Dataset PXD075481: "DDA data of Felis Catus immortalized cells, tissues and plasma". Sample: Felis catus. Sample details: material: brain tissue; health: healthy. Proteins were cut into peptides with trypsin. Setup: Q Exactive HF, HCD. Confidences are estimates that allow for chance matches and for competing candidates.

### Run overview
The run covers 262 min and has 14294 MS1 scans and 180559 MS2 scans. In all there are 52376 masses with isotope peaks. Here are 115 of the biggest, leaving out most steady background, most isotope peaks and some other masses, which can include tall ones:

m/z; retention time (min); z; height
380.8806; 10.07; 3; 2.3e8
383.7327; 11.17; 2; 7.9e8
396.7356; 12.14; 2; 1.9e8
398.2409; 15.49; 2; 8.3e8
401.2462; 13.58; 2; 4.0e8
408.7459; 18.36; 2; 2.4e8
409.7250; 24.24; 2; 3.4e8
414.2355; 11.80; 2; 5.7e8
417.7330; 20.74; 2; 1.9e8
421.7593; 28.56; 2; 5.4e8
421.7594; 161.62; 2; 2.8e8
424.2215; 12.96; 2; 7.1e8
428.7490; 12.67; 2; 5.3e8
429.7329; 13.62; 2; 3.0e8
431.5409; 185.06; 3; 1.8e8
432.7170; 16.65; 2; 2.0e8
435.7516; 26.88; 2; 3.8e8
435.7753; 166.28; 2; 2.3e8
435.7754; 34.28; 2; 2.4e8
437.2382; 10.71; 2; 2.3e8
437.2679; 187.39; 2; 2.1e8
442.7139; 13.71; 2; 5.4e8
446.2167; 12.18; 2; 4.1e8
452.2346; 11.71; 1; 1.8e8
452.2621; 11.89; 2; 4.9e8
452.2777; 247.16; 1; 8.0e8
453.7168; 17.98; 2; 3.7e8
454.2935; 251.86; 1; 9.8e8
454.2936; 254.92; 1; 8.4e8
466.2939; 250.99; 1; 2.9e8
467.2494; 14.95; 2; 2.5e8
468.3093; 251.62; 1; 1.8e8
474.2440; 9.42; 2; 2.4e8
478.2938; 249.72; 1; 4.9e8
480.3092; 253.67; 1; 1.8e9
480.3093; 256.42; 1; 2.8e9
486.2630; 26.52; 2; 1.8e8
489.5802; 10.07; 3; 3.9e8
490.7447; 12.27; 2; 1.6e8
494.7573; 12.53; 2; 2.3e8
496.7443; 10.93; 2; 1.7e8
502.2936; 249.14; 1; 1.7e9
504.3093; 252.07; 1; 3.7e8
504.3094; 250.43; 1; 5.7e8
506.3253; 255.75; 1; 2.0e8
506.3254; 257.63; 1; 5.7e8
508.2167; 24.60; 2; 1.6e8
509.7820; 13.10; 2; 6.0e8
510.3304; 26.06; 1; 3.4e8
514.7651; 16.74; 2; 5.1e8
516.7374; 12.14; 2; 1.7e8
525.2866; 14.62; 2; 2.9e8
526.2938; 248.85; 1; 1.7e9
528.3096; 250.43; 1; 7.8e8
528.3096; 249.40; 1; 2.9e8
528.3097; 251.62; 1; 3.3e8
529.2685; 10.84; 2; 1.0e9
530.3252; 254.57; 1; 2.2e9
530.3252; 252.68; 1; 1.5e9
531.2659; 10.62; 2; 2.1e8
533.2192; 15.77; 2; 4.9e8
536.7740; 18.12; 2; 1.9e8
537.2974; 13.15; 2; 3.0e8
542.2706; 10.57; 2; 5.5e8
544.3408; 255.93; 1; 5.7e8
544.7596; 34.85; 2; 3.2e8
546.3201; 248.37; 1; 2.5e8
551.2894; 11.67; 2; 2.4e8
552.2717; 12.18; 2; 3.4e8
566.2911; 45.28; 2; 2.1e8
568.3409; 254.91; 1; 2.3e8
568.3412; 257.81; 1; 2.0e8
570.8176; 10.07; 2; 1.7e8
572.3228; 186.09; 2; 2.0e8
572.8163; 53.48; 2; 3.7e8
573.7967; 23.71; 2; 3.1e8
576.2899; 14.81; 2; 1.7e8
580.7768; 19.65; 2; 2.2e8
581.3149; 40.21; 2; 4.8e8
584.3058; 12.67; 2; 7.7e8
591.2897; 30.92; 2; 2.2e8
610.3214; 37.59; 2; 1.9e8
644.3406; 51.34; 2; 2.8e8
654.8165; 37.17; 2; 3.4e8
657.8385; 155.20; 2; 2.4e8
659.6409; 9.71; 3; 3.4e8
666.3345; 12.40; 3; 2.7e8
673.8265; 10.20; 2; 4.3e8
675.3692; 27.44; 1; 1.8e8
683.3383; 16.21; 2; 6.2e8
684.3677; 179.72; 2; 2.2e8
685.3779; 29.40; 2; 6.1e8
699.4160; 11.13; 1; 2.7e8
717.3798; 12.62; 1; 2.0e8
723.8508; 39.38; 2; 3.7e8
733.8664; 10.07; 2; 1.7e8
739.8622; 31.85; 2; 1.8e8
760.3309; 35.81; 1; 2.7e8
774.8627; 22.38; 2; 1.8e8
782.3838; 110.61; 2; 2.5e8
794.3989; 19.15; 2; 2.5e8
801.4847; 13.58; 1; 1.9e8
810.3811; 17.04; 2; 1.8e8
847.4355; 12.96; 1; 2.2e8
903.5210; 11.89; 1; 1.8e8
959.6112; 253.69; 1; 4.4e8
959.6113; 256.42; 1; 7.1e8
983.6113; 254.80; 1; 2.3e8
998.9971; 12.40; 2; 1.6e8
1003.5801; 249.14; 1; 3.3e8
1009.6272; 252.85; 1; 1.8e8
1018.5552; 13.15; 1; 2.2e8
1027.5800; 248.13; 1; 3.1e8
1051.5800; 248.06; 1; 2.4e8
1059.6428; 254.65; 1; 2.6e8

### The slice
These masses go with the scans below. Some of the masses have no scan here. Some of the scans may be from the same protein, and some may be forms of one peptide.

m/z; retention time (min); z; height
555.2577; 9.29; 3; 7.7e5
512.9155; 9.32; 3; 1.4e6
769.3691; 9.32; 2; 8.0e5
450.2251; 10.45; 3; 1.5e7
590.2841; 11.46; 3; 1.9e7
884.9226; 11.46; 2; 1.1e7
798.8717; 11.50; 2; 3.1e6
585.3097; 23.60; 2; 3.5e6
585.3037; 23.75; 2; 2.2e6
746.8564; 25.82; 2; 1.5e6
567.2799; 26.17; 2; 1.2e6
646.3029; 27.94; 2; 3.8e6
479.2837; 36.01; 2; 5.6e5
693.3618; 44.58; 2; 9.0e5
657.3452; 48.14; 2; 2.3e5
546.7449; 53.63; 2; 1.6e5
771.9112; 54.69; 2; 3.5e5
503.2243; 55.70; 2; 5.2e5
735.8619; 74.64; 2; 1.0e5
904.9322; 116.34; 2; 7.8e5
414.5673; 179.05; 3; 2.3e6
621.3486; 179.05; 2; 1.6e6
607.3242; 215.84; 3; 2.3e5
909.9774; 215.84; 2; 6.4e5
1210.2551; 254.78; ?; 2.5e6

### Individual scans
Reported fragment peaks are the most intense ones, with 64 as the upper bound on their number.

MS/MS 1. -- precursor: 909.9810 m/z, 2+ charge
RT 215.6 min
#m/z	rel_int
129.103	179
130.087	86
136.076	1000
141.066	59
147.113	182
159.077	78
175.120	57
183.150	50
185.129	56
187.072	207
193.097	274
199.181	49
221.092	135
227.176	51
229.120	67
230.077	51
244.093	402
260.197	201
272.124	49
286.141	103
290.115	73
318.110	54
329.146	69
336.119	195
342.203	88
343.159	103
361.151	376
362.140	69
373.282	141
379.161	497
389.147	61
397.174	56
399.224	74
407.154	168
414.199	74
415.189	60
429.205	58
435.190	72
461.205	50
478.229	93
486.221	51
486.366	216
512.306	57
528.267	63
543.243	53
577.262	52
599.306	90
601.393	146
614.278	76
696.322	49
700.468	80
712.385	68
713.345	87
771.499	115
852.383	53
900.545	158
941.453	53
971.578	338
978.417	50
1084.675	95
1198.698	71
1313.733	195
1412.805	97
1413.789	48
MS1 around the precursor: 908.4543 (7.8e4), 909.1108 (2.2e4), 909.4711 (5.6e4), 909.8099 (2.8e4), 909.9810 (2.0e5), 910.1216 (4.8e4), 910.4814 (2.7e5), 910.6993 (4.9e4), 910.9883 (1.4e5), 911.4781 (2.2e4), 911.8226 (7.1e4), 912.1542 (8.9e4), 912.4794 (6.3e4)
Candidate: ADGYVDNLAEAVDLLLK, 0.99
Source protein: Phospholysine phosphohistidine inorganic pyrophosphate phosphatase (LHPP, A0ABI7WPR4)
Matched peaks:
ion	m/z
immonium Y	136.076
a4	379.161
b3	244.093
y9	971.578
int(GY-CO)	193.097
y4	486.366
b2	187.072
y2	260.197
y12	1313.733
int(DGY)	336.119
y1	147.113
y1-H2O	129.103
b4	407.154
y8	900.545
y5	601.393
y3	373.282
int(GY)	221.092
y7	771.499
int(DNL)	343.159
int(AVD)	286.141
y13	1412.805
int(DLL)	342.203
y1-NH3	130.087
y6	700.468
a2	159.077
int(AVDL)	399.224
int(DNLA)	414.199
int(DGYV)	435.190
y11	1198.698
int(VDN)	329.146
int(DL)	229.120
b4-H2O	389.147
int(LA)	185.129
int(LL)	227.176
int(DN)	230.077
int(AEA)	272.124
int(LL-CO)	199.181

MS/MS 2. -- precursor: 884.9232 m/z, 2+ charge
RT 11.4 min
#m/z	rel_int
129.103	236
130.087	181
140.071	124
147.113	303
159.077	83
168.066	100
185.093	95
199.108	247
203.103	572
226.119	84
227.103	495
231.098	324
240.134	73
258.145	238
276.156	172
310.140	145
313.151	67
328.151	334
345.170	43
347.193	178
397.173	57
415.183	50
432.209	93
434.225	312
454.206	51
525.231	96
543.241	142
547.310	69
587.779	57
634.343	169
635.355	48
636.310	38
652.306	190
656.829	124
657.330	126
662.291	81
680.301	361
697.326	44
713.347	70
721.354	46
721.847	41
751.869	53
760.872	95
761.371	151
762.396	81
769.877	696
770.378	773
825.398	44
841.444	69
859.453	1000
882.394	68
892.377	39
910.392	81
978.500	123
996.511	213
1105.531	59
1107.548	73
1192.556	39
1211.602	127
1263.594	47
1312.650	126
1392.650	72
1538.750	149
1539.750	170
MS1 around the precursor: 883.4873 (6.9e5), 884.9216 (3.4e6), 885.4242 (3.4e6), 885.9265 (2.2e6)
Candidate: TEPETSQHPQSLSAEK, 0.99
Source protein: FERM domain-containing protein (EPB41L3, A0ABI7W948)
Matched peaks:
ion	m/z
y8	859.453
y14^2+ M+1	770.378
y14^2+	769.877
a2	203.103
int(EP)	227.103
int(PETSQH)	680.301
b3	328.151
b2	231.098
y4	434.225
y1	147.113
int(EP-CO)	199.108
y2-H2O	258.145
y1-H2O	129.103
y9	996.511
y1-NH3	130.087
y3	347.193
y2	276.156
y14 M+1	1539.750
y6	634.343
y14-NH3^2+	761.371
y14	1538.750
b3-H2O	310.140
int(PETSQ)	543.241
y11	1211.602
y12^2+ M+1	657.330
y12	1312.650
y12^2+	656.829
y9-H2O	978.500
y14-H2O^2+	760.872
int(PQ)	226.119
int(SA)	159.077
y7	762.396
b8	910.392
y10-NH3	1107.548
y8-H2O	841.444
y5	547.310
a8	882.394
int(PQS)	313.151
int(TSQH)	454.206
int(PETS)	415.183
y13^2+	721.354
y15-H2O^2+	825.398
b8-H2O	892.377

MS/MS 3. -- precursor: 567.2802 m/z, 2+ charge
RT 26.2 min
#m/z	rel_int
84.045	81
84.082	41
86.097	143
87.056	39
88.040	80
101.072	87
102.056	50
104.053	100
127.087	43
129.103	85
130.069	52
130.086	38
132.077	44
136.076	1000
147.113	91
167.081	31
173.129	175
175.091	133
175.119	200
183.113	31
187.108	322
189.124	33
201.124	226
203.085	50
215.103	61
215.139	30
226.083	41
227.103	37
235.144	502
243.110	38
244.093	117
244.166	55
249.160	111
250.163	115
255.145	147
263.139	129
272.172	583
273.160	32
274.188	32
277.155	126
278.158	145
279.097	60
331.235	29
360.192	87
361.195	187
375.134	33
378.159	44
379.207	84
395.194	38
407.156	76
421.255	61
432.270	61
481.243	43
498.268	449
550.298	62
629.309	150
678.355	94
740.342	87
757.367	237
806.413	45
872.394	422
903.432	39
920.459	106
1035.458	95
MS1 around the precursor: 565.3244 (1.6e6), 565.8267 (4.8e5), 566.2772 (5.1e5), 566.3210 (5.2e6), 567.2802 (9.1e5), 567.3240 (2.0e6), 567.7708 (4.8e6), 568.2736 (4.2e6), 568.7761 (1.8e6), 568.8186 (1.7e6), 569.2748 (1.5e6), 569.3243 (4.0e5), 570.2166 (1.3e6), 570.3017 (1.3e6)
Candidate: MAEGEADVALK, 0.90
Source protein: Optineurin (OPTN, A0ABI7XJT6)
Matched peaks:
ion	m/z
immonium L/I	86.097
a2	175.091
immonium M	104.053
y1	147.113
y1-H2O	129.103
immonium E-H2O	84.045
immonium D	88.040
b2	203.085
immonium E	102.056
immonium K-NH3	84.082
y1-NH3	130.086
y3	331.235

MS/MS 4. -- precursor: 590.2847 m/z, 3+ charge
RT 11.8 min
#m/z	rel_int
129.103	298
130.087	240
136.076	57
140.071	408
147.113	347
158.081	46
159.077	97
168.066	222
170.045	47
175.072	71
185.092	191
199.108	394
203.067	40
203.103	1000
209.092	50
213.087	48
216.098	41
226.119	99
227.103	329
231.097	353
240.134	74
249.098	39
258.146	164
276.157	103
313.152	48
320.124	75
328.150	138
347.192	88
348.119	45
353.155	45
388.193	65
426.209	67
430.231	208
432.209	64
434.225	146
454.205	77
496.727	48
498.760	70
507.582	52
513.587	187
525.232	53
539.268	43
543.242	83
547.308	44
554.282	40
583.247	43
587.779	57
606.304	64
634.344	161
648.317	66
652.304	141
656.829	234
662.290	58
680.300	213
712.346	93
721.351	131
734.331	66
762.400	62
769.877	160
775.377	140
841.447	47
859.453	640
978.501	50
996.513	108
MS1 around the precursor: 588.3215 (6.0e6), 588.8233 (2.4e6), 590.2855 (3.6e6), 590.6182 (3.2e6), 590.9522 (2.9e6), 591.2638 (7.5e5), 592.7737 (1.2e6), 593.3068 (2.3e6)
The same neutral mass as scan 2, in a different charge state and at about the same time. Shared peaks include that scan's y5, y6, y7, y8, y9, y12^2+, y13^2+ and y14^2+.
Candidate: TEPETSQHPQSLSAEK, 0.99
Source protein: FERM domain-containing protein (EPB41L3, A0ABI7W948)
Matched peaks:
ion	m/z
a2	203.103
y8	859.453
int(EP-CO)	199.108
b2	231.097
y1	147.113
int(EP)	227.103
y1-H2O	129.103
y1-NH3	130.087
y12^2+	656.829
int(PETSQH)	680.300
y8^2+	430.231
y14^3+	513.587
y2-H2O	258.146
y6	634.344
y14^2+	769.877
y4	434.225
b3	328.150
y13^2+	721.351
y9	996.513
y2	276.157
int(PQ)	226.119
int(SA)	159.077
y13-H2O^2+	712.346
y3	347.192
int(PETSQ)	543.242
int(TSQH)	454.205
y9^2+	498.760
y12-NH3^2+	648.317
y11^2+	606.304
y7	762.400
y9-H2O	978.501
int(EP-H2O)	209.092
int(PQS)	313.152
b2-H2O	213.087
y8-H2O	841.447
int(SQH)	353.155
y5	547.308
int(SQ)	216.098

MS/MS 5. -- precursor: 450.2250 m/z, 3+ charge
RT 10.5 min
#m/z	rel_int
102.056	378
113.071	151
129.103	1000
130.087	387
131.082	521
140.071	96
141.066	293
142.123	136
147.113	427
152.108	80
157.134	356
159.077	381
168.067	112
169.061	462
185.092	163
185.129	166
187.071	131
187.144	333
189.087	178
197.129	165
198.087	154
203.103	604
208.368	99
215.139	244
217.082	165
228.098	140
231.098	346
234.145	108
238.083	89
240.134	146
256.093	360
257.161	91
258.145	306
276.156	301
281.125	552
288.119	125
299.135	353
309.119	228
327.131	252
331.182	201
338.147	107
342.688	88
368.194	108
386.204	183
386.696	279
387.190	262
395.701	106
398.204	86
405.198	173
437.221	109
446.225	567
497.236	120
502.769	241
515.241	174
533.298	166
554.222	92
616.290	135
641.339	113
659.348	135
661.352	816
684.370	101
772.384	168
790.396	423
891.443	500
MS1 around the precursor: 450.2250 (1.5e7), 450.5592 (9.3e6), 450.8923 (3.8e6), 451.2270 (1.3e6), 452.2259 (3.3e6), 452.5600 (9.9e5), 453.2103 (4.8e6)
Candidate: EGSALTEGAKEEK, 0.99
Source protein: FERM domain-containing protein (EPB41L3, A0ABI7W948)
Matched peaks:
ion	m/z
y1-H2O	129.103
y6	661.352
y3^2+	203.103
y8^2+	446.225
y8	891.443
b2-H2O	169.061
y1	147.113
y7	790.396
y1-NH3	130.087
a2	159.077
a1	102.056
b3-H2O	256.093
int(AL-CO)	157.134
int(TE)	231.098
int(LT-CO)	187.144
y2-H2O	258.145
y2	276.156
y7-H2O^2+	386.696
y3-H2O	387.190
b4-H2O	327.131
int(LT)	215.139
y9^2+	502.769
y6^2+	331.182
int(EGAK)	386.204
y3	405.198
y7-H2O	772.384
int(AL)	185.129
y4	533.298
int(LT-H2O)	197.129
b2	187.071
int(TEG)	288.119
y8-H2O^2+	437.221
y7^2+	395.701
int(GAK)	257.161

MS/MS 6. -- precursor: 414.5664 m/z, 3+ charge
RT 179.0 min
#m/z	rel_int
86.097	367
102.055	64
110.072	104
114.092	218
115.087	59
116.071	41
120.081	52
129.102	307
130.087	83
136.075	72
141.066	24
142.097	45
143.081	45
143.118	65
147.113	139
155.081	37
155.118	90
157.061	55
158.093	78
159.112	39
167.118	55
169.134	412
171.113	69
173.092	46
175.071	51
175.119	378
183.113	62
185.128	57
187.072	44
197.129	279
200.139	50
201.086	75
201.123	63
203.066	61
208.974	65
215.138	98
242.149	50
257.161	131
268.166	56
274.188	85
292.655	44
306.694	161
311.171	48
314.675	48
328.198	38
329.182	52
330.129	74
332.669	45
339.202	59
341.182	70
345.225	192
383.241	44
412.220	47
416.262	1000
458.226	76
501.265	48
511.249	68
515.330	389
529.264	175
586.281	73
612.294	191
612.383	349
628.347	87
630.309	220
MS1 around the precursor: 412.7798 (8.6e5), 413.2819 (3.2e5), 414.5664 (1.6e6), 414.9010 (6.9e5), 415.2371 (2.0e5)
Candidate: KAEEATPVAAVR, 0.99
Source protein: FERM domain-containing protein (EPB41L3, A0ABI7W948)
Matched peaks:
ion	m/z
y4	416.262
int(PV-CO)	169.134
y5	515.330
y1	175.119
y6	612.383
int(PV)	197.129
b6	630.309
y3	345.225
b6-H2O	612.294
b5	529.264
y6^2+	306.694
y2-NH3	257.161
y2	274.188
y1-NH3	158.093
b4	458.226
int(AE)	201.086
int(AEE)	330.129
int(VA)	171.113
b5-H2O	511.249
int(VA-CO)	143.118
immonium E	102.055
b2-NH3	183.113
int(PVAA)	339.202
int(AA-CO)	115.087
int(PVA)	268.166
b3	329.182
b2	200.139
int(VAA)	242.149
b3-H2O	311.171
a5	501.265
int(AT)	173.092
int(AA)	143.081
y3-NH3	328.198
int(AT-H2O)	155.081

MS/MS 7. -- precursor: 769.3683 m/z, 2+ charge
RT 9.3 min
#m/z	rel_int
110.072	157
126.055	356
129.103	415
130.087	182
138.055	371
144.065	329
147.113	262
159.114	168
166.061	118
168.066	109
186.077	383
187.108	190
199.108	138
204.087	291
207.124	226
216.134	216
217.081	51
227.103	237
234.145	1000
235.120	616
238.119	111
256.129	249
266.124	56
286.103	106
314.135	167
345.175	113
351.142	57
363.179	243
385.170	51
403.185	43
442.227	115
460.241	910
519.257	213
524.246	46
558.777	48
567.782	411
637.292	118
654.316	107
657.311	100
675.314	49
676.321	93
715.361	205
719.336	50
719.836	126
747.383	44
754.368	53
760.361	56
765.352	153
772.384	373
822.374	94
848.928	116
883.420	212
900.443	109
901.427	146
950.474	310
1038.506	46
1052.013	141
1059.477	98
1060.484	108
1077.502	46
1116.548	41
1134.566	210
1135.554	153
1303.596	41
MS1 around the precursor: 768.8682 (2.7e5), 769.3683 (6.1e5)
Candidate: VSSEPHQGPGTPESK selected as M+1, 0.99
Source protein: Nuclear mitotic apparatus protein 1 N-terminal hook domain-containing protein (NUMA1, A0ABI8A9V2)
Matched peaks:
ion	m/z
y2	234.145
y4	460.241
int(PH)	235.120
y1-H2O	129.103
y11^2+	567.782
y8	772.384
y1	147.113
b3-H2O	256.129
int(PHQ)	363.179
int(EP)	227.103
int(PH-CO)	207.124
y2-H2O	216.134
y10^2+	519.257
y9-NH3	883.420
y11	1134.566
y7	715.361
b2	187.108
y1-NH3	130.087
a2	159.114
int(SEP)	314.135
immonium H	110.072
b7	765.352
b9-H2O	901.427
int(TP)	199.108
y14^2+ M+1	719.836
b6	637.292
y4-H2O	442.227
y3-H2O	345.175
y9	900.443
b11-H2O M+1	1060.484
b11-H2O	1059.477
b8	822.374
int(HQ)	266.124
precursor-NH3^2+	760.361
y8-H2O	754.368
b4-H2O	385.170
int(SE)	217.081
y14^2+	719.336
y11-H2O^2+	558.777
b11	1077.502
b4	403.185
b13	1303.596
y11-H2O	1116.548

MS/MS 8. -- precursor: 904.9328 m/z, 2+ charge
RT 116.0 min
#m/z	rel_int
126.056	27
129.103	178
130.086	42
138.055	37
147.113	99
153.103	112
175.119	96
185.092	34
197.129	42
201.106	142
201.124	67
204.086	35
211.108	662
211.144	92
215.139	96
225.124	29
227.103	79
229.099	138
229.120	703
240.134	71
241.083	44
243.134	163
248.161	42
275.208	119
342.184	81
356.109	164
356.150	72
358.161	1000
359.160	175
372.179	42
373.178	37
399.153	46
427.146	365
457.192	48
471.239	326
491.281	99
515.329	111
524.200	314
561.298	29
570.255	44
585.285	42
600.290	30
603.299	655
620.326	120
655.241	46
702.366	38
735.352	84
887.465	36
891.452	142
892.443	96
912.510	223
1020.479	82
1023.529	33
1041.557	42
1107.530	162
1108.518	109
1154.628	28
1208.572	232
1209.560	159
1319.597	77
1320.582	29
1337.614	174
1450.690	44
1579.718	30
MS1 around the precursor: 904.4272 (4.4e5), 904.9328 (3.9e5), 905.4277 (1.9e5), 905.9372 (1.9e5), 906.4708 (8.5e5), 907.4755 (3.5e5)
Candidate: [Gln->pyro-Glu]-QEDAPMIEPLVPEETK, 0.99
Source protein: a variant or close relative of FERM domain-containing protein (EPB41L3, A0ABI7W948)
Matched peaks:
ion	m/z
y5	603.299
b4	427.146
b5	524.200
y8	912.510
y1-H2O	129.103
b3	356.109
y1	147.113
int(PMI)	342.184
int(PEET)	457.192
a4	399.153
b6	655.241
b2	241.083
y2	248.161
y9	1041.557
y1-NH3	130.086
y5-H2O	585.285
y6	702.366
y9-H2O	1023.529
y10	1154.628

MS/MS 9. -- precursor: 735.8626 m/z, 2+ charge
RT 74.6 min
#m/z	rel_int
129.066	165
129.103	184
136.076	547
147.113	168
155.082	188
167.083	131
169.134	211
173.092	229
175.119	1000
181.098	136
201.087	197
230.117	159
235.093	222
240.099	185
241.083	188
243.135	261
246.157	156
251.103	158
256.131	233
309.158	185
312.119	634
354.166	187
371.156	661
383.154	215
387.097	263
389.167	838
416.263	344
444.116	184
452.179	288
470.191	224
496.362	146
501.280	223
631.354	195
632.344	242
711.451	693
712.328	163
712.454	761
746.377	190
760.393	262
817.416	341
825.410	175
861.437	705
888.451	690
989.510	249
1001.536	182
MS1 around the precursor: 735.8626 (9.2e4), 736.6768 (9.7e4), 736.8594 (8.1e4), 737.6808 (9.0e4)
Candidate: [Gln->pyro-Glu]-QEAASLAADNTQLR, 0.99
Source protein: Nuclear mitotic apparatus protein 1 N-terminal hook domain-containing protein (NUMA1, A0ABI8A9V2)
Matched peaks:
ion	m/z
y1	175.119
y8	888.451
b3	312.119
y3	416.263
y7	817.416
b5-H2O	452.179
b5	470.191
y9^2+	501.280
b4	383.154
y5	631.354
y6	746.377
b2	241.083
y9	1001.536

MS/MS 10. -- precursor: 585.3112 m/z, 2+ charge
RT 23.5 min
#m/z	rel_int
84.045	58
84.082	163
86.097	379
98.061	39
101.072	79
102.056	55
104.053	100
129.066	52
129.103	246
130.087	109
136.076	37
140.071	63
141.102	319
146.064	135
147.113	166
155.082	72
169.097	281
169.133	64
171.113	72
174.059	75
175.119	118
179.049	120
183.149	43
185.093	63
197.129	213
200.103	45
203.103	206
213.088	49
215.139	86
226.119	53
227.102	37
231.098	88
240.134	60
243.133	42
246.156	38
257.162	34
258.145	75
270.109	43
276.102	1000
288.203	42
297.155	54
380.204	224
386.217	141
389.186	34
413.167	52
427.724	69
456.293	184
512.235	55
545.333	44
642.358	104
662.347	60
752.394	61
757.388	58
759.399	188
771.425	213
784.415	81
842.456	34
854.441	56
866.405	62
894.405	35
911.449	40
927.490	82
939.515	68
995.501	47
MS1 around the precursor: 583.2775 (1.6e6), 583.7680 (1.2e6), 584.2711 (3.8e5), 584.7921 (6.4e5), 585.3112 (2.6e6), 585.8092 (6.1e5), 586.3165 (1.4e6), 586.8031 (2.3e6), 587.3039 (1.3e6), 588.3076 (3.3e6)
Candidate: TEPAPEGEVLK, 0.99
Source protein: FERM domain-containing protein (EPB41L3, A0ABI7W948)
Matched peaks:
ion	m/z
immonium L/I	86.097
y1-H2O	129.103
y7	771.425
a2	203.103
y1	147.113
immonium K-NH3	84.082
y7^2+	386.217
y1-NH3	130.087
b2	231.098
y9	939.515
immonium E-H2O	84.045
immonium E	102.056
int(PEGEV)	512.235
int(PEGE)	413.167
b2-H2O	213.088
y5	545.333
y8	842.456
Probably co-isolated: LGSGPDGEPAIR, charge 2, m/z 584.80; its peaks: b2 171.113, y1 175.119, b3 258.145, y2 288.203, y4 456.293, y6 642.358, y7 757.388, y8 854.441

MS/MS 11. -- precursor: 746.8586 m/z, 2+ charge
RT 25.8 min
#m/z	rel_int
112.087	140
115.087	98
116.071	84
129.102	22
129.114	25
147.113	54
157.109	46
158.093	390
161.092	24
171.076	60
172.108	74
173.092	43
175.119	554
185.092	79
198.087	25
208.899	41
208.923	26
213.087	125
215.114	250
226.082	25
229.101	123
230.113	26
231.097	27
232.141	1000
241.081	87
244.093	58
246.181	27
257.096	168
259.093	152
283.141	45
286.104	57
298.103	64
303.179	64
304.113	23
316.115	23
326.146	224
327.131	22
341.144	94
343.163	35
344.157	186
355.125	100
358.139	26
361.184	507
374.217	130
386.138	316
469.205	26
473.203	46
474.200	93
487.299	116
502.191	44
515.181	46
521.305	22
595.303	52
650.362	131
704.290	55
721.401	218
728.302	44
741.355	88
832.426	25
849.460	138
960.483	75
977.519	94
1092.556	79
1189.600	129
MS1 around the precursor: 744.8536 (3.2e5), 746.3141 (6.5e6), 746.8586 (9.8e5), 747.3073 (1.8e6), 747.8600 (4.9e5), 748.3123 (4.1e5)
Candidate: TSDPDQQAYLAQR, 0.99
Source protein: Optineurin (OPTN, A0ABI7XJT6)
Matched peaks:
ion	m/z
y1	175.119
y1-NH3	158.093
y6	721.401
immonium R-NH3	112.087
y7	849.460
y5	650.362
y3	374.217
y10	1189.600
y4	487.299
int(PDQ)	341.144
y8	977.519
y9	1092.556
y2	303.179
b2-H2O	171.076
b3-H2O	286.104
y10^2+	595.303
y1-H2O	157.109
int(PDQQ)	469.205
y7-NH3	832.426
immonium R	129.114
a2	161.092
b3	304.113

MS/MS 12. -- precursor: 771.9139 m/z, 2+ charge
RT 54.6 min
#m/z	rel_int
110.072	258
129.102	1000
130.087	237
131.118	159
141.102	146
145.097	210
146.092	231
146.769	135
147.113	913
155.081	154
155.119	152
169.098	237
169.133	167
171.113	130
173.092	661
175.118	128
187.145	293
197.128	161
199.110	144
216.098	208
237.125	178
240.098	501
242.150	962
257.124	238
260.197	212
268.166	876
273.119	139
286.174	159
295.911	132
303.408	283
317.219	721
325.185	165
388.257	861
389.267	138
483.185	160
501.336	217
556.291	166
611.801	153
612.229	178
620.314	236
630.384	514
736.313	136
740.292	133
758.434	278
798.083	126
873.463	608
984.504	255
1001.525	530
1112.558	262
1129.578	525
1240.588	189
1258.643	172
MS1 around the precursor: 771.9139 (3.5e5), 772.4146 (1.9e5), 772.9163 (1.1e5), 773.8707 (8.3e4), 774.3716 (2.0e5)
Candidate: ATLQQQDQELAGLK, 0.99
Source protein: Nuclear mitotic apparatus protein 1 N-terminal hook domain-containing protein (NUMA1, A0ABI8A9V2)
Matched peaks:
ion	m/z
y1-H2O	129.102
int(LQ)	242.150
y1	147.113
b3-H2O	268.166
y4	388.257
y3	317.219
b2	173.092
y8	873.463
y9	1001.525
y10	1129.578
y6	630.384
y7	758.434
y10-NH3	1112.558
y9-NH3	984.504
int(QQ)	257.124
y1-NH3	130.087
y11-H2O^2+	620.314
y5	501.336
y2	260.197
a2	145.097
y10-H2O^2+	556.291
b3	286.174
b2-H2O	155.081
int(GL)	171.113

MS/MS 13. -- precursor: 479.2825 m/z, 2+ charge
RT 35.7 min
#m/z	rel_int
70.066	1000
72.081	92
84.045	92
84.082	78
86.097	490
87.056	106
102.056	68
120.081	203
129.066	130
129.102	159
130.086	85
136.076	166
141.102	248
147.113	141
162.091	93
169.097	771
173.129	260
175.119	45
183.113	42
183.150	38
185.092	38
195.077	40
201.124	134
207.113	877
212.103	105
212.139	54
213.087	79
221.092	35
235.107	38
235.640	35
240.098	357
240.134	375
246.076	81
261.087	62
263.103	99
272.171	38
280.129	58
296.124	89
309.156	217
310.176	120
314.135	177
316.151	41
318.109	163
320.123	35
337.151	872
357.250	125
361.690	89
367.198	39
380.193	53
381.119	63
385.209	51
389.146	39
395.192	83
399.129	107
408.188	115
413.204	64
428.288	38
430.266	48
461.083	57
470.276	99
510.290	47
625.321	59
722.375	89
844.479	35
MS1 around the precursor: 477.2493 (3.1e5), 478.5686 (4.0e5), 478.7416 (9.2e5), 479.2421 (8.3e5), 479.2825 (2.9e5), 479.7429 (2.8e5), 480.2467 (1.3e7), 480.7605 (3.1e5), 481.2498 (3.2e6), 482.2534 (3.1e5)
Candidate: LSESLAPIK, 0.99
Source protein: FERM domain-containing protein (EPB41L3, A0ABI7W948)
Matched peaks:
ion	m/z
immonium P	70.066
immonium L/I	86.097
a2	173.129
y1-H2O	129.102
y1	147.113
b2	201.124
y3	357.250
precursor-H2O^2+	470.276
immonium E-H2O	84.045
y1-NH3	130.086
immonium K-NH3	84.082
immonium E	102.056
b2-H2O	183.113
y4	428.288
y8	844.479

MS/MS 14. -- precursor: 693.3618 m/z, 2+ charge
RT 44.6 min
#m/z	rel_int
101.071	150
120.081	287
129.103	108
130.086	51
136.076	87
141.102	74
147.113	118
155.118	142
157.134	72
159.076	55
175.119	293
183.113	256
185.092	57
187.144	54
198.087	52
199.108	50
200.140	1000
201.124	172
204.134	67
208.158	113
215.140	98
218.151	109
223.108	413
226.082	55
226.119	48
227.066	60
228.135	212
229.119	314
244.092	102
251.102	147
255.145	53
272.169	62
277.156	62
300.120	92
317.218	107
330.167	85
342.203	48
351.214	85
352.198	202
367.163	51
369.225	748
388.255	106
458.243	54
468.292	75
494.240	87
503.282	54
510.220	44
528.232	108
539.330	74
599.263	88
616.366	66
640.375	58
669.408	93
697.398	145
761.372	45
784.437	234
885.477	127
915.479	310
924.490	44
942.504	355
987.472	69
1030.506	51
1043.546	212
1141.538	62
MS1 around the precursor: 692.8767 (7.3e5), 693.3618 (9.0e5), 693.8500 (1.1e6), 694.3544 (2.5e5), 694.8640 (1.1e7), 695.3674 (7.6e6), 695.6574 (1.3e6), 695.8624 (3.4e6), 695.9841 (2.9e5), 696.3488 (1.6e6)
Candidate: NIQDPSDLDAVAK, 0.90
Source protein: Family with sequence similarity 120A (FAM120A, A0ABI7WZ86)
Matched peaks:
ion	m/z
a2	200.140
y9	915.479
b2	228.135
y2-NH3	201.124
immonium Q	101.071
y1	147.113
y2	218.151
y1-H2O	129.103
int(PSDLD)	528.232
y3	317.218
y4	388.255
int(DPS)	300.120
int(PSDLDA)	599.263
y6	616.366
y11-NH3	1141.538
y9^2+	458.243
y5	503.282
y1-NH3	130.086
y10	1030.506

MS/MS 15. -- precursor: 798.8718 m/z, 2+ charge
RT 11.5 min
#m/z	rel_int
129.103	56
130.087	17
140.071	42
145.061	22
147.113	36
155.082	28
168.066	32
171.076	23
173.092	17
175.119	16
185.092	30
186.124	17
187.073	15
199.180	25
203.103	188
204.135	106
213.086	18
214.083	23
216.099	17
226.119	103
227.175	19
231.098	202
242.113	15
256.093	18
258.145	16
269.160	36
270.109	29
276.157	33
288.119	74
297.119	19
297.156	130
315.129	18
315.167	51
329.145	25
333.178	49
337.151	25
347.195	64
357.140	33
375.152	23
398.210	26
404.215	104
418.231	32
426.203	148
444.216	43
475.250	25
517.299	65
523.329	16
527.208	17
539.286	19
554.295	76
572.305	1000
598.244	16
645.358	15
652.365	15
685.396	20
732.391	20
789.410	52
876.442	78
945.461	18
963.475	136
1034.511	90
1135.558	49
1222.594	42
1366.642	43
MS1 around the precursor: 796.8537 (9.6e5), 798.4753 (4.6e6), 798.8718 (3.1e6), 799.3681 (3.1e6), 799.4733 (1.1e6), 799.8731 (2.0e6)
Candidate: TEGSSTASSGSQLAEGK, 0.99
Source protein: Family with sequence similarity 120A (FAM120A, A0ABI7WZ86)
Matched peaks:
ion	m/z
b2	231.098
a2	203.103
y10	963.475
y2	204.135
y4	404.215
y11	1034.511
y9	876.442
b3	288.119
y5	517.299
y1-H2O	129.103
y8	789.410
y3-H2O	315.167
y3	333.178
y12	1135.558
y15	1366.642
y13	1222.594
y1	147.113
b4-H2O	357.140
b3-H2O	270.109
b4	375.152
y7	732.391
y10-H2O	945.461
b2-H2O	213.086
y2-H2O	186.124
y1-NH3	130.087
y6	645.358

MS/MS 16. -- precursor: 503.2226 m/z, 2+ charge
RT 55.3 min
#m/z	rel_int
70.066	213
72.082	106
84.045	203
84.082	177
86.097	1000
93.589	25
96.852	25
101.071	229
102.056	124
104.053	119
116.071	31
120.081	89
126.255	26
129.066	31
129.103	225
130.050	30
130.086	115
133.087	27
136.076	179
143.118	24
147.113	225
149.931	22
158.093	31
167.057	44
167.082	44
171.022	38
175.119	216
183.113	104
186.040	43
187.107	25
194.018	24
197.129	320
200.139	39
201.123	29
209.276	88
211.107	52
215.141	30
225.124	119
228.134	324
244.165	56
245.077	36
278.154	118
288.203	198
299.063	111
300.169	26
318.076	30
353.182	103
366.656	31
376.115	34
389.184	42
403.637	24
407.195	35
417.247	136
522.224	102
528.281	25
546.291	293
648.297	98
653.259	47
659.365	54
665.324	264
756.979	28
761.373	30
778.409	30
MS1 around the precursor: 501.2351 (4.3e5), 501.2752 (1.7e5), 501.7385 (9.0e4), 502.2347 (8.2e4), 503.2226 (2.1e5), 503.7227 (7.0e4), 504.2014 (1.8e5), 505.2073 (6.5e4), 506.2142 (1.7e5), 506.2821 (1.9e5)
Candidate: [Gln->pyro-Glu]-QLQMDEMK, 0.99
Source protein: Optineurin (OPTN, A0ABI7XJT6)
Matched peaks:
ion	m/z
immonium L/I	86.097
a2	197.129
immonium Q	101.071
y1-H2O	129.103
y1	147.113
a1	84.045
immonium K-NH3	84.082
immonium E	102.056
b2	225.124
immonium M	104.053
y2	278.154
y1-NH3	130.086
b3	353.182
y4	522.224
y5	653.259
y3-H2O	389.184
y3	407.195
int(MDE)	376.115

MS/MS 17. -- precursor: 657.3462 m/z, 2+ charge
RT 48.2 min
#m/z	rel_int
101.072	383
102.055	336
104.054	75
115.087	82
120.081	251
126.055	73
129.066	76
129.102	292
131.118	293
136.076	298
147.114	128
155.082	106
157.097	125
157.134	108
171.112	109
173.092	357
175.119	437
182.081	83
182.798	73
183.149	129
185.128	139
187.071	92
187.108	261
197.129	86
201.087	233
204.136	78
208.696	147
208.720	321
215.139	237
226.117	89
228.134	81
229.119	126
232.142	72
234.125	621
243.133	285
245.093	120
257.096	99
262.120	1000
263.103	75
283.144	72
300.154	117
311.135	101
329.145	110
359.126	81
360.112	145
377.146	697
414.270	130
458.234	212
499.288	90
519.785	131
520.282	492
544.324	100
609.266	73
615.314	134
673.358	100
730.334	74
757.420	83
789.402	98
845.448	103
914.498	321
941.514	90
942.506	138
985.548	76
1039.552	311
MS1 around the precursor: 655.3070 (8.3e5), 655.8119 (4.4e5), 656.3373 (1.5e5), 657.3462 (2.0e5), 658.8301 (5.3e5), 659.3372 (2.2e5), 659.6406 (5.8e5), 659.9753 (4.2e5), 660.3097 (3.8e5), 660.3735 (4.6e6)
Candidate: AEQAGALEALQGR, 0.99
Source protein: Nuclear mitotic apparatus protein 1 N-terminal hook domain-containing protein (NUMA1, A0ABI8A9V2)
Matched peaks:
ion	m/z
y1	175.119
immonium Q	101.072
a2	173.092
immonium E	102.055
y9	914.498
b2	201.087
b3	329.145
b3-H2O	311.135
y5	544.324
y6	673.358
y10	985.548
y2	232.142

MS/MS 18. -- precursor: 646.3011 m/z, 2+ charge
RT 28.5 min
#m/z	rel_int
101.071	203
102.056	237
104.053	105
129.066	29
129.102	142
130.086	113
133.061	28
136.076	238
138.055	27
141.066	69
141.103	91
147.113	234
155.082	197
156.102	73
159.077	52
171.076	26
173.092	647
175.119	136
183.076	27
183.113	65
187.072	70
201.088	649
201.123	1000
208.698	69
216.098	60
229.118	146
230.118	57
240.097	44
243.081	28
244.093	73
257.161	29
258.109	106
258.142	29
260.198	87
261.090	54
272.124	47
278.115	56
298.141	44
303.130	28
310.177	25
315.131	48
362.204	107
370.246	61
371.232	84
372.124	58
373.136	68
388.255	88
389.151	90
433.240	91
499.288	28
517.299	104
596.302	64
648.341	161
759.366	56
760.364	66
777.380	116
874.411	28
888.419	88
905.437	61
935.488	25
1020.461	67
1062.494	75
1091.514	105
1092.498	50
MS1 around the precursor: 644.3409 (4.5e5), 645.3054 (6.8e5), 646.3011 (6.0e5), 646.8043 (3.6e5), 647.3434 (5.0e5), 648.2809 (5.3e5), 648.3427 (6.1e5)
Candidate: AEADQEMEQLK, 0.99
Source protein: Optineurin (OPTN, A0ABI7XJT6)
Matched peaks:
ion	m/z
b2	201.088
a2	173.092
immonium E	102.056
y1	147.113
immonium Q	101.071
y5	648.341
y1-H2O	129.102
y6	777.380
y1-NH3	130.086
int(QE)	258.109
y9	1091.514
immonium M	104.053
y4	517.299
int(QEM)	389.151
y7-NH3	888.419
y3	388.255
y2	260.198
y3-NH3	371.232
int(DQ)	244.093
int(AD)	187.072
int(DQE)	373.136
y8	1020.461
y6-NH3	760.364
y3-H2O	370.246
y7	905.437
int(DQ-CO)	216.098
y6-H2O	759.366
int(EM)	261.090
int(AD-CO)	159.077
int(ADQ)	315.131
b3	272.124
int(QE-H2O)	240.097
y4-H2O	499.288
int(EM-H2O)	243.081
b2-H2O	183.076

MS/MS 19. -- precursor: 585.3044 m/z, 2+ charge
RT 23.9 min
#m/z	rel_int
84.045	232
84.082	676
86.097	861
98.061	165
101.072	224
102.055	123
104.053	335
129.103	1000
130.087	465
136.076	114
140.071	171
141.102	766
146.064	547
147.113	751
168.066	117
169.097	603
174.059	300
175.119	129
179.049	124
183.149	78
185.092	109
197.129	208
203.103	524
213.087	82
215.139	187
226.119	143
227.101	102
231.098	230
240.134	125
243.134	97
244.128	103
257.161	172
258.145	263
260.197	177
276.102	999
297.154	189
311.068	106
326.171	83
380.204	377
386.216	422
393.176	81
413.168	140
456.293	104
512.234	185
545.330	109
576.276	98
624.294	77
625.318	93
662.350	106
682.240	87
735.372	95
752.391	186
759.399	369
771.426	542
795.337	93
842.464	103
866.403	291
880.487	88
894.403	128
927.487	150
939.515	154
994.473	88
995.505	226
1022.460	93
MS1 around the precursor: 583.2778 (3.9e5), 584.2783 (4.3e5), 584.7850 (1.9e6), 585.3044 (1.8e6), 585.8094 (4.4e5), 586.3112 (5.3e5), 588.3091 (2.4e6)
The same precursor as scan 10 and at about the same time. The peaks in common include that scan's b2, y1, y5, y7, y7^2+, y8 and y9.
Candidate: TEPAPEGEVLK, 0.99
Source protein: FERM domain-containing protein (EPB41L3, A0ABI7W948)
Matched peaks:
ion	m/z
y1-H2O	129.103
immonium L/I	86.097
y1	147.113
immonium K-NH3	84.082
y7	771.426
a2	203.103
y1-NH3	130.087
y7^2+	386.216
immonium E-H2O	84.045
b2	231.098
int(PEGEV)	512.234
y2	260.197
y9	939.515
int(PEGE)	413.168
immonium E	102.055
y5	545.330
y8	842.464
int(PEGEVL)	625.318
b2-H2O	213.087

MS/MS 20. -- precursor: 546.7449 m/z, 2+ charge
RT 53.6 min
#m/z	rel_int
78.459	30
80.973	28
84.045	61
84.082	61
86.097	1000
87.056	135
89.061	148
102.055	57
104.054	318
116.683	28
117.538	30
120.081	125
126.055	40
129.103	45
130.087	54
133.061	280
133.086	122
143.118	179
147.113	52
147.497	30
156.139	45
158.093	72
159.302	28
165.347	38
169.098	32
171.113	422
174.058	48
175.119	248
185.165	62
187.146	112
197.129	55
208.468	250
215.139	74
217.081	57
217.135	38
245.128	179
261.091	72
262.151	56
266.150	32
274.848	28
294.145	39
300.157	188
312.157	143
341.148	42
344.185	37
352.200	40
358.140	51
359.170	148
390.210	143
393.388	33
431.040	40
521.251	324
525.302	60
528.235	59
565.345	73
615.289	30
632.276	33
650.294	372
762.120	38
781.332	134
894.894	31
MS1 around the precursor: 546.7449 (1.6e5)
Candidate: [Gln->pyro-Glu]-QSLMEMQSR, 0.99
Source protein: Optineurin (OPTN, A0ABI7XJT6)
Matched peaks:
ion	m/z
immonium L/I	86.097
y5	650.294
y4	521.251
immonium M	104.054
y1	175.119
y2-NH3	245.128
y3	390.210
b3	312.157
y6	781.332
y1-NH3	158.093
int(ME)	261.091
a1	84.045
immonium E	102.055
y2	262.151
b3-H2O	294.145

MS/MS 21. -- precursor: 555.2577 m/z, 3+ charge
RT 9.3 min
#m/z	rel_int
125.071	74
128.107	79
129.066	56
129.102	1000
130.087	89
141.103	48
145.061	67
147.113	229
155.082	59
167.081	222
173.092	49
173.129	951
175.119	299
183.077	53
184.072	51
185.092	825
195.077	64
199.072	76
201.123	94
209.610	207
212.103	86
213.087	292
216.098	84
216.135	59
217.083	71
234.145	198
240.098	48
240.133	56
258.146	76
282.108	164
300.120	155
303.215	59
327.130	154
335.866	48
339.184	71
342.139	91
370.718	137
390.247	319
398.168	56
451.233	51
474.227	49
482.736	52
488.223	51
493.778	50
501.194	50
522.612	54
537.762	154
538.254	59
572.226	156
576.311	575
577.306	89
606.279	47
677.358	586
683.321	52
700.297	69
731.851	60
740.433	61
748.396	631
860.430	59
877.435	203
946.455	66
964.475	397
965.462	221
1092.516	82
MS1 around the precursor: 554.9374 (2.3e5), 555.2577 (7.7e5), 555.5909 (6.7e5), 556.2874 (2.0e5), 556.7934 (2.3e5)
Candidate: DPSGSGAQSEATGESKR, 0.98
Source protein: Nuclear mitotic apparatus protein 1 N-terminal hook domain-containing protein (NUMA1, A0ABI8A9V2)
Matched peaks:
ion	m/z
a2	185.092
y7	748.396
y6	677.358
y5	576.311
y9	964.475
y3	390.247
y1	175.119
b2	213.087
y8	877.435
b3-H2O	282.108
b7	572.226
b3	300.120
y10-H2O^2+	537.762
int(QS)	216.098
y10	1092.516
int(SE-H2O)	199.072
y6^2+	339.184
int(SE)	217.083
b8	700.297
int(SG)	145.061
y9-H2O	946.455
b2-H2O	195.077
y2	303.215
int(SK)	216.135
y10-NH3^2+	538.254
int(AT-H2O)	155.082
int(GA)	129.066
y9^2+	482.736
b6	501.194
y9-NH3^2+	474.227
int(AT)	173.092

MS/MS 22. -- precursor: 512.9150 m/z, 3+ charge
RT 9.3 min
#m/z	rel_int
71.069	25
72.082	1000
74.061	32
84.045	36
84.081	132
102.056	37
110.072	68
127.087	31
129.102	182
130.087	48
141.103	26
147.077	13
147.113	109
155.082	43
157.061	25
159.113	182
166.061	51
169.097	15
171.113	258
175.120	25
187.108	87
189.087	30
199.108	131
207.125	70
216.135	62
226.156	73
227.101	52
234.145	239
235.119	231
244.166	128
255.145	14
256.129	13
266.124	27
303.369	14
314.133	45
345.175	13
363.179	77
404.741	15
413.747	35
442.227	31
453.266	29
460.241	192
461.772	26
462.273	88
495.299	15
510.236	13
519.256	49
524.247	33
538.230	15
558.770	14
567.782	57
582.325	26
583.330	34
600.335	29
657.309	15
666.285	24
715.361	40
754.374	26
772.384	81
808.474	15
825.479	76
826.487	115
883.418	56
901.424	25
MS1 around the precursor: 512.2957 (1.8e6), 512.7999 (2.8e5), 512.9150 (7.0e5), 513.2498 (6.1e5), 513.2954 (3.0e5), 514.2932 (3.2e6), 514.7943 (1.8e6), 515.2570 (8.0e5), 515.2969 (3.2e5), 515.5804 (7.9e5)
Candidate: VSSEPHQGPGTPESK, 0.99
Source protein: Nuclear mitotic apparatus protein 1 N-terminal hook domain-containing protein (NUMA1, A0ABI8A9V2)
Matched peaks:
ion	m/z
immonium V	72.082
int(TP-CO)	171.113
y2	234.145
int(PH)	235.119
y4	460.241
y1-H2O	129.102
a2	159.113
immonium K-NH3	84.081
int(TP)	199.108
y1	147.113
b2	187.108
y8	772.384
int(PHQ)	363.179
int(PH-CO)	207.125
immonium H	110.072
y2-H2O	216.135
y11^2+	567.782
y9-NH3	883.418
int(EP)	227.101
y10^2+	519.256
y1-NH3	130.087
int(SEP)	314.133
int(GP)	155.082
y7	715.361
immonium E	102.056
immonium E-H2O	84.045
y1^2+	74.061
y4-H2O	442.227
int(GP-CO)	127.087
int(HQ)	266.124
y8-H2O	754.374
b9-H2O	901.424
b2-H2O	169.097
y3-H2O	345.175
b3-H2O	256.129

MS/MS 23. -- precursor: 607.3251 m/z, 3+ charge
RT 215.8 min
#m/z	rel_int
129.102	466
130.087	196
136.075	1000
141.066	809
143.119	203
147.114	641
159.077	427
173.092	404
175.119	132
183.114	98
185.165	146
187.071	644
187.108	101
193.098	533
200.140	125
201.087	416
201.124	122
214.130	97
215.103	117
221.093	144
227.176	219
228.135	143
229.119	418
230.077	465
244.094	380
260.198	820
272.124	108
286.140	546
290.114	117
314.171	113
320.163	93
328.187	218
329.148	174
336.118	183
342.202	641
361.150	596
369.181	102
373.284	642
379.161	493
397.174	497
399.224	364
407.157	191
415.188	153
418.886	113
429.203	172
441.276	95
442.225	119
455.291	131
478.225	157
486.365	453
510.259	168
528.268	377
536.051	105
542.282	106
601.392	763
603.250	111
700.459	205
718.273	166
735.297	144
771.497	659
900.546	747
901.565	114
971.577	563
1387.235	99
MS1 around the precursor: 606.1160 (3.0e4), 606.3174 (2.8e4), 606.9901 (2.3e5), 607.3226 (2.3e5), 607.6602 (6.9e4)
Candidate: ADGYVDNLAEAVDLLLK selected as M+1, 0.99
Source protein: Phospholysine phosphohistidine inorganic pyrophosphate phosphatase (LHPP, A0ABI7WPR4)
Matched peaks:
ion	m/z
immonium Y	136.075
y2	260.198
y5	601.392
y8	900.546
y7	771.497
b2	187.071
y3	373.284
y1	147.114
int(DLL)	342.202
y9	971.577
int(AVD)	286.140
int(GY-CO)	193.098
a4	379.161
y1-H2O	129.102
int(DN)	230.077
y4	486.365
a2	159.077
int(DL)	229.119
int(AE)	201.087
int(AE-CO)	173.092
b3	244.094
int(AVDL)	399.224
int(LL)	227.176
int(VDL)	328.187
y6	700.459
y1-NH3	130.087
b4	407.157
int(DGY)	336.118
int(VDN)	329.148
b7-NH3	718.273
int(GY)	221.093
b7	735.297
int(NL)	228.135
int(NL-CO)	200.140
int(DL-CO)	201.124
int(VD)	215.103
int(LAE)	314.171
b6-H2O	603.250
int(AEA)	272.124
int(VD-CO)	187.108
int(GYV)	320.163

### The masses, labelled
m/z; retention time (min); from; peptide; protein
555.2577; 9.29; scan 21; DPSGSGAQSEATGESKR; NUMA1
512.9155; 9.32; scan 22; VSSEPHQGPGTPESK; NUMA1
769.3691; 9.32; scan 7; VSSEPHQGPGTPESK selected as M+1; NUMA1
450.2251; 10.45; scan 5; EGSALTEGAKEEK; EPB41L3
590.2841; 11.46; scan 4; TEPETSQHPQSLSAEK; EPB41L3
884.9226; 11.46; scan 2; TEPETSQHPQSLSAEK; EPB41L3
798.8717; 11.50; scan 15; TEGSSTASSGSQLAEGK; FAM120A
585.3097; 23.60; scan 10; TEPAPEGEVLK; EPB41L3
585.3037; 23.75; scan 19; TEPAPEGEVLK; EPB41L3
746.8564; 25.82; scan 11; TSDPDQQAYLAQR; OPTN
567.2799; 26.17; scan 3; MAEGEADVALK; OPTN
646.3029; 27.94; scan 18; AEADQEMEQLK; OPTN
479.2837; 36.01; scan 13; LSESLAPIK; EPB41L3
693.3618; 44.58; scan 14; NIQDPSDLDAVAK; FAM120A
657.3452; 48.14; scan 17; AEQAGALEALQGR; NUMA1
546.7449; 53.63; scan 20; [Gln->pyro-Glu]-QSLMEMQSR; OPTN
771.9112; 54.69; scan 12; ATLQQQDQELAGLK; NUMA1
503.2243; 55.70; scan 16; [Gln->pyro-Glu]-QLQMDEMK; OPTN
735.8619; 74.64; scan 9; [Gln->pyro-Glu]-QEAASLAADNTQLR; NUMA1
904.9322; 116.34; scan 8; [Gln->pyro-Glu]-QEDAPMIEPLVPEETK; a variant or close relative of EPB41L3
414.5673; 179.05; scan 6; KAEEATPVAAVR; EPB41L3
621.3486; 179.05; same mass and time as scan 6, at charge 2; KAEEATPVAAVR; EPB41L3
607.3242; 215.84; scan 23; ADGYVDNLAEAVDLLLK selected as M+1; LHPP
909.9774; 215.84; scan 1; ADGYVDNLAEAVDLLLK; LHPP
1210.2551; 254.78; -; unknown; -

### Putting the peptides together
- Scans 2, 4, 5, 6, 8, 10, 13 and 19: 6 peptides of FERM domain-containing protein (EPB41L3, A0ABI7W948) or of its close relatives.
- Scans 3, 11, 16, 18 and 20: 5 peptides of Optineurin (OPTN, A0ABI7XJT6). These scans cover residues 134-144, 183-193, 435-442, 507-515 and 520-532 of its 587 residues.
- Scans 7, 9, 12, 17, 21 and 22: 5 peptides of Nuclear mitotic apparatus protein 1 N-terminal hook domain-containing protein (NUMA1, A0ABI8A9V2). These scans cover residues 419-432, 511-524, 1111-1127, 1168-1180 and 1997-2011 of its 2124 residues.
- Scans 14 and 15: 2 peptides of Family with sequence similarity 120A (FAM120A, A0ABI7WZ86). These scans cover residues 292-304 and 500-516 of its 1069 residues.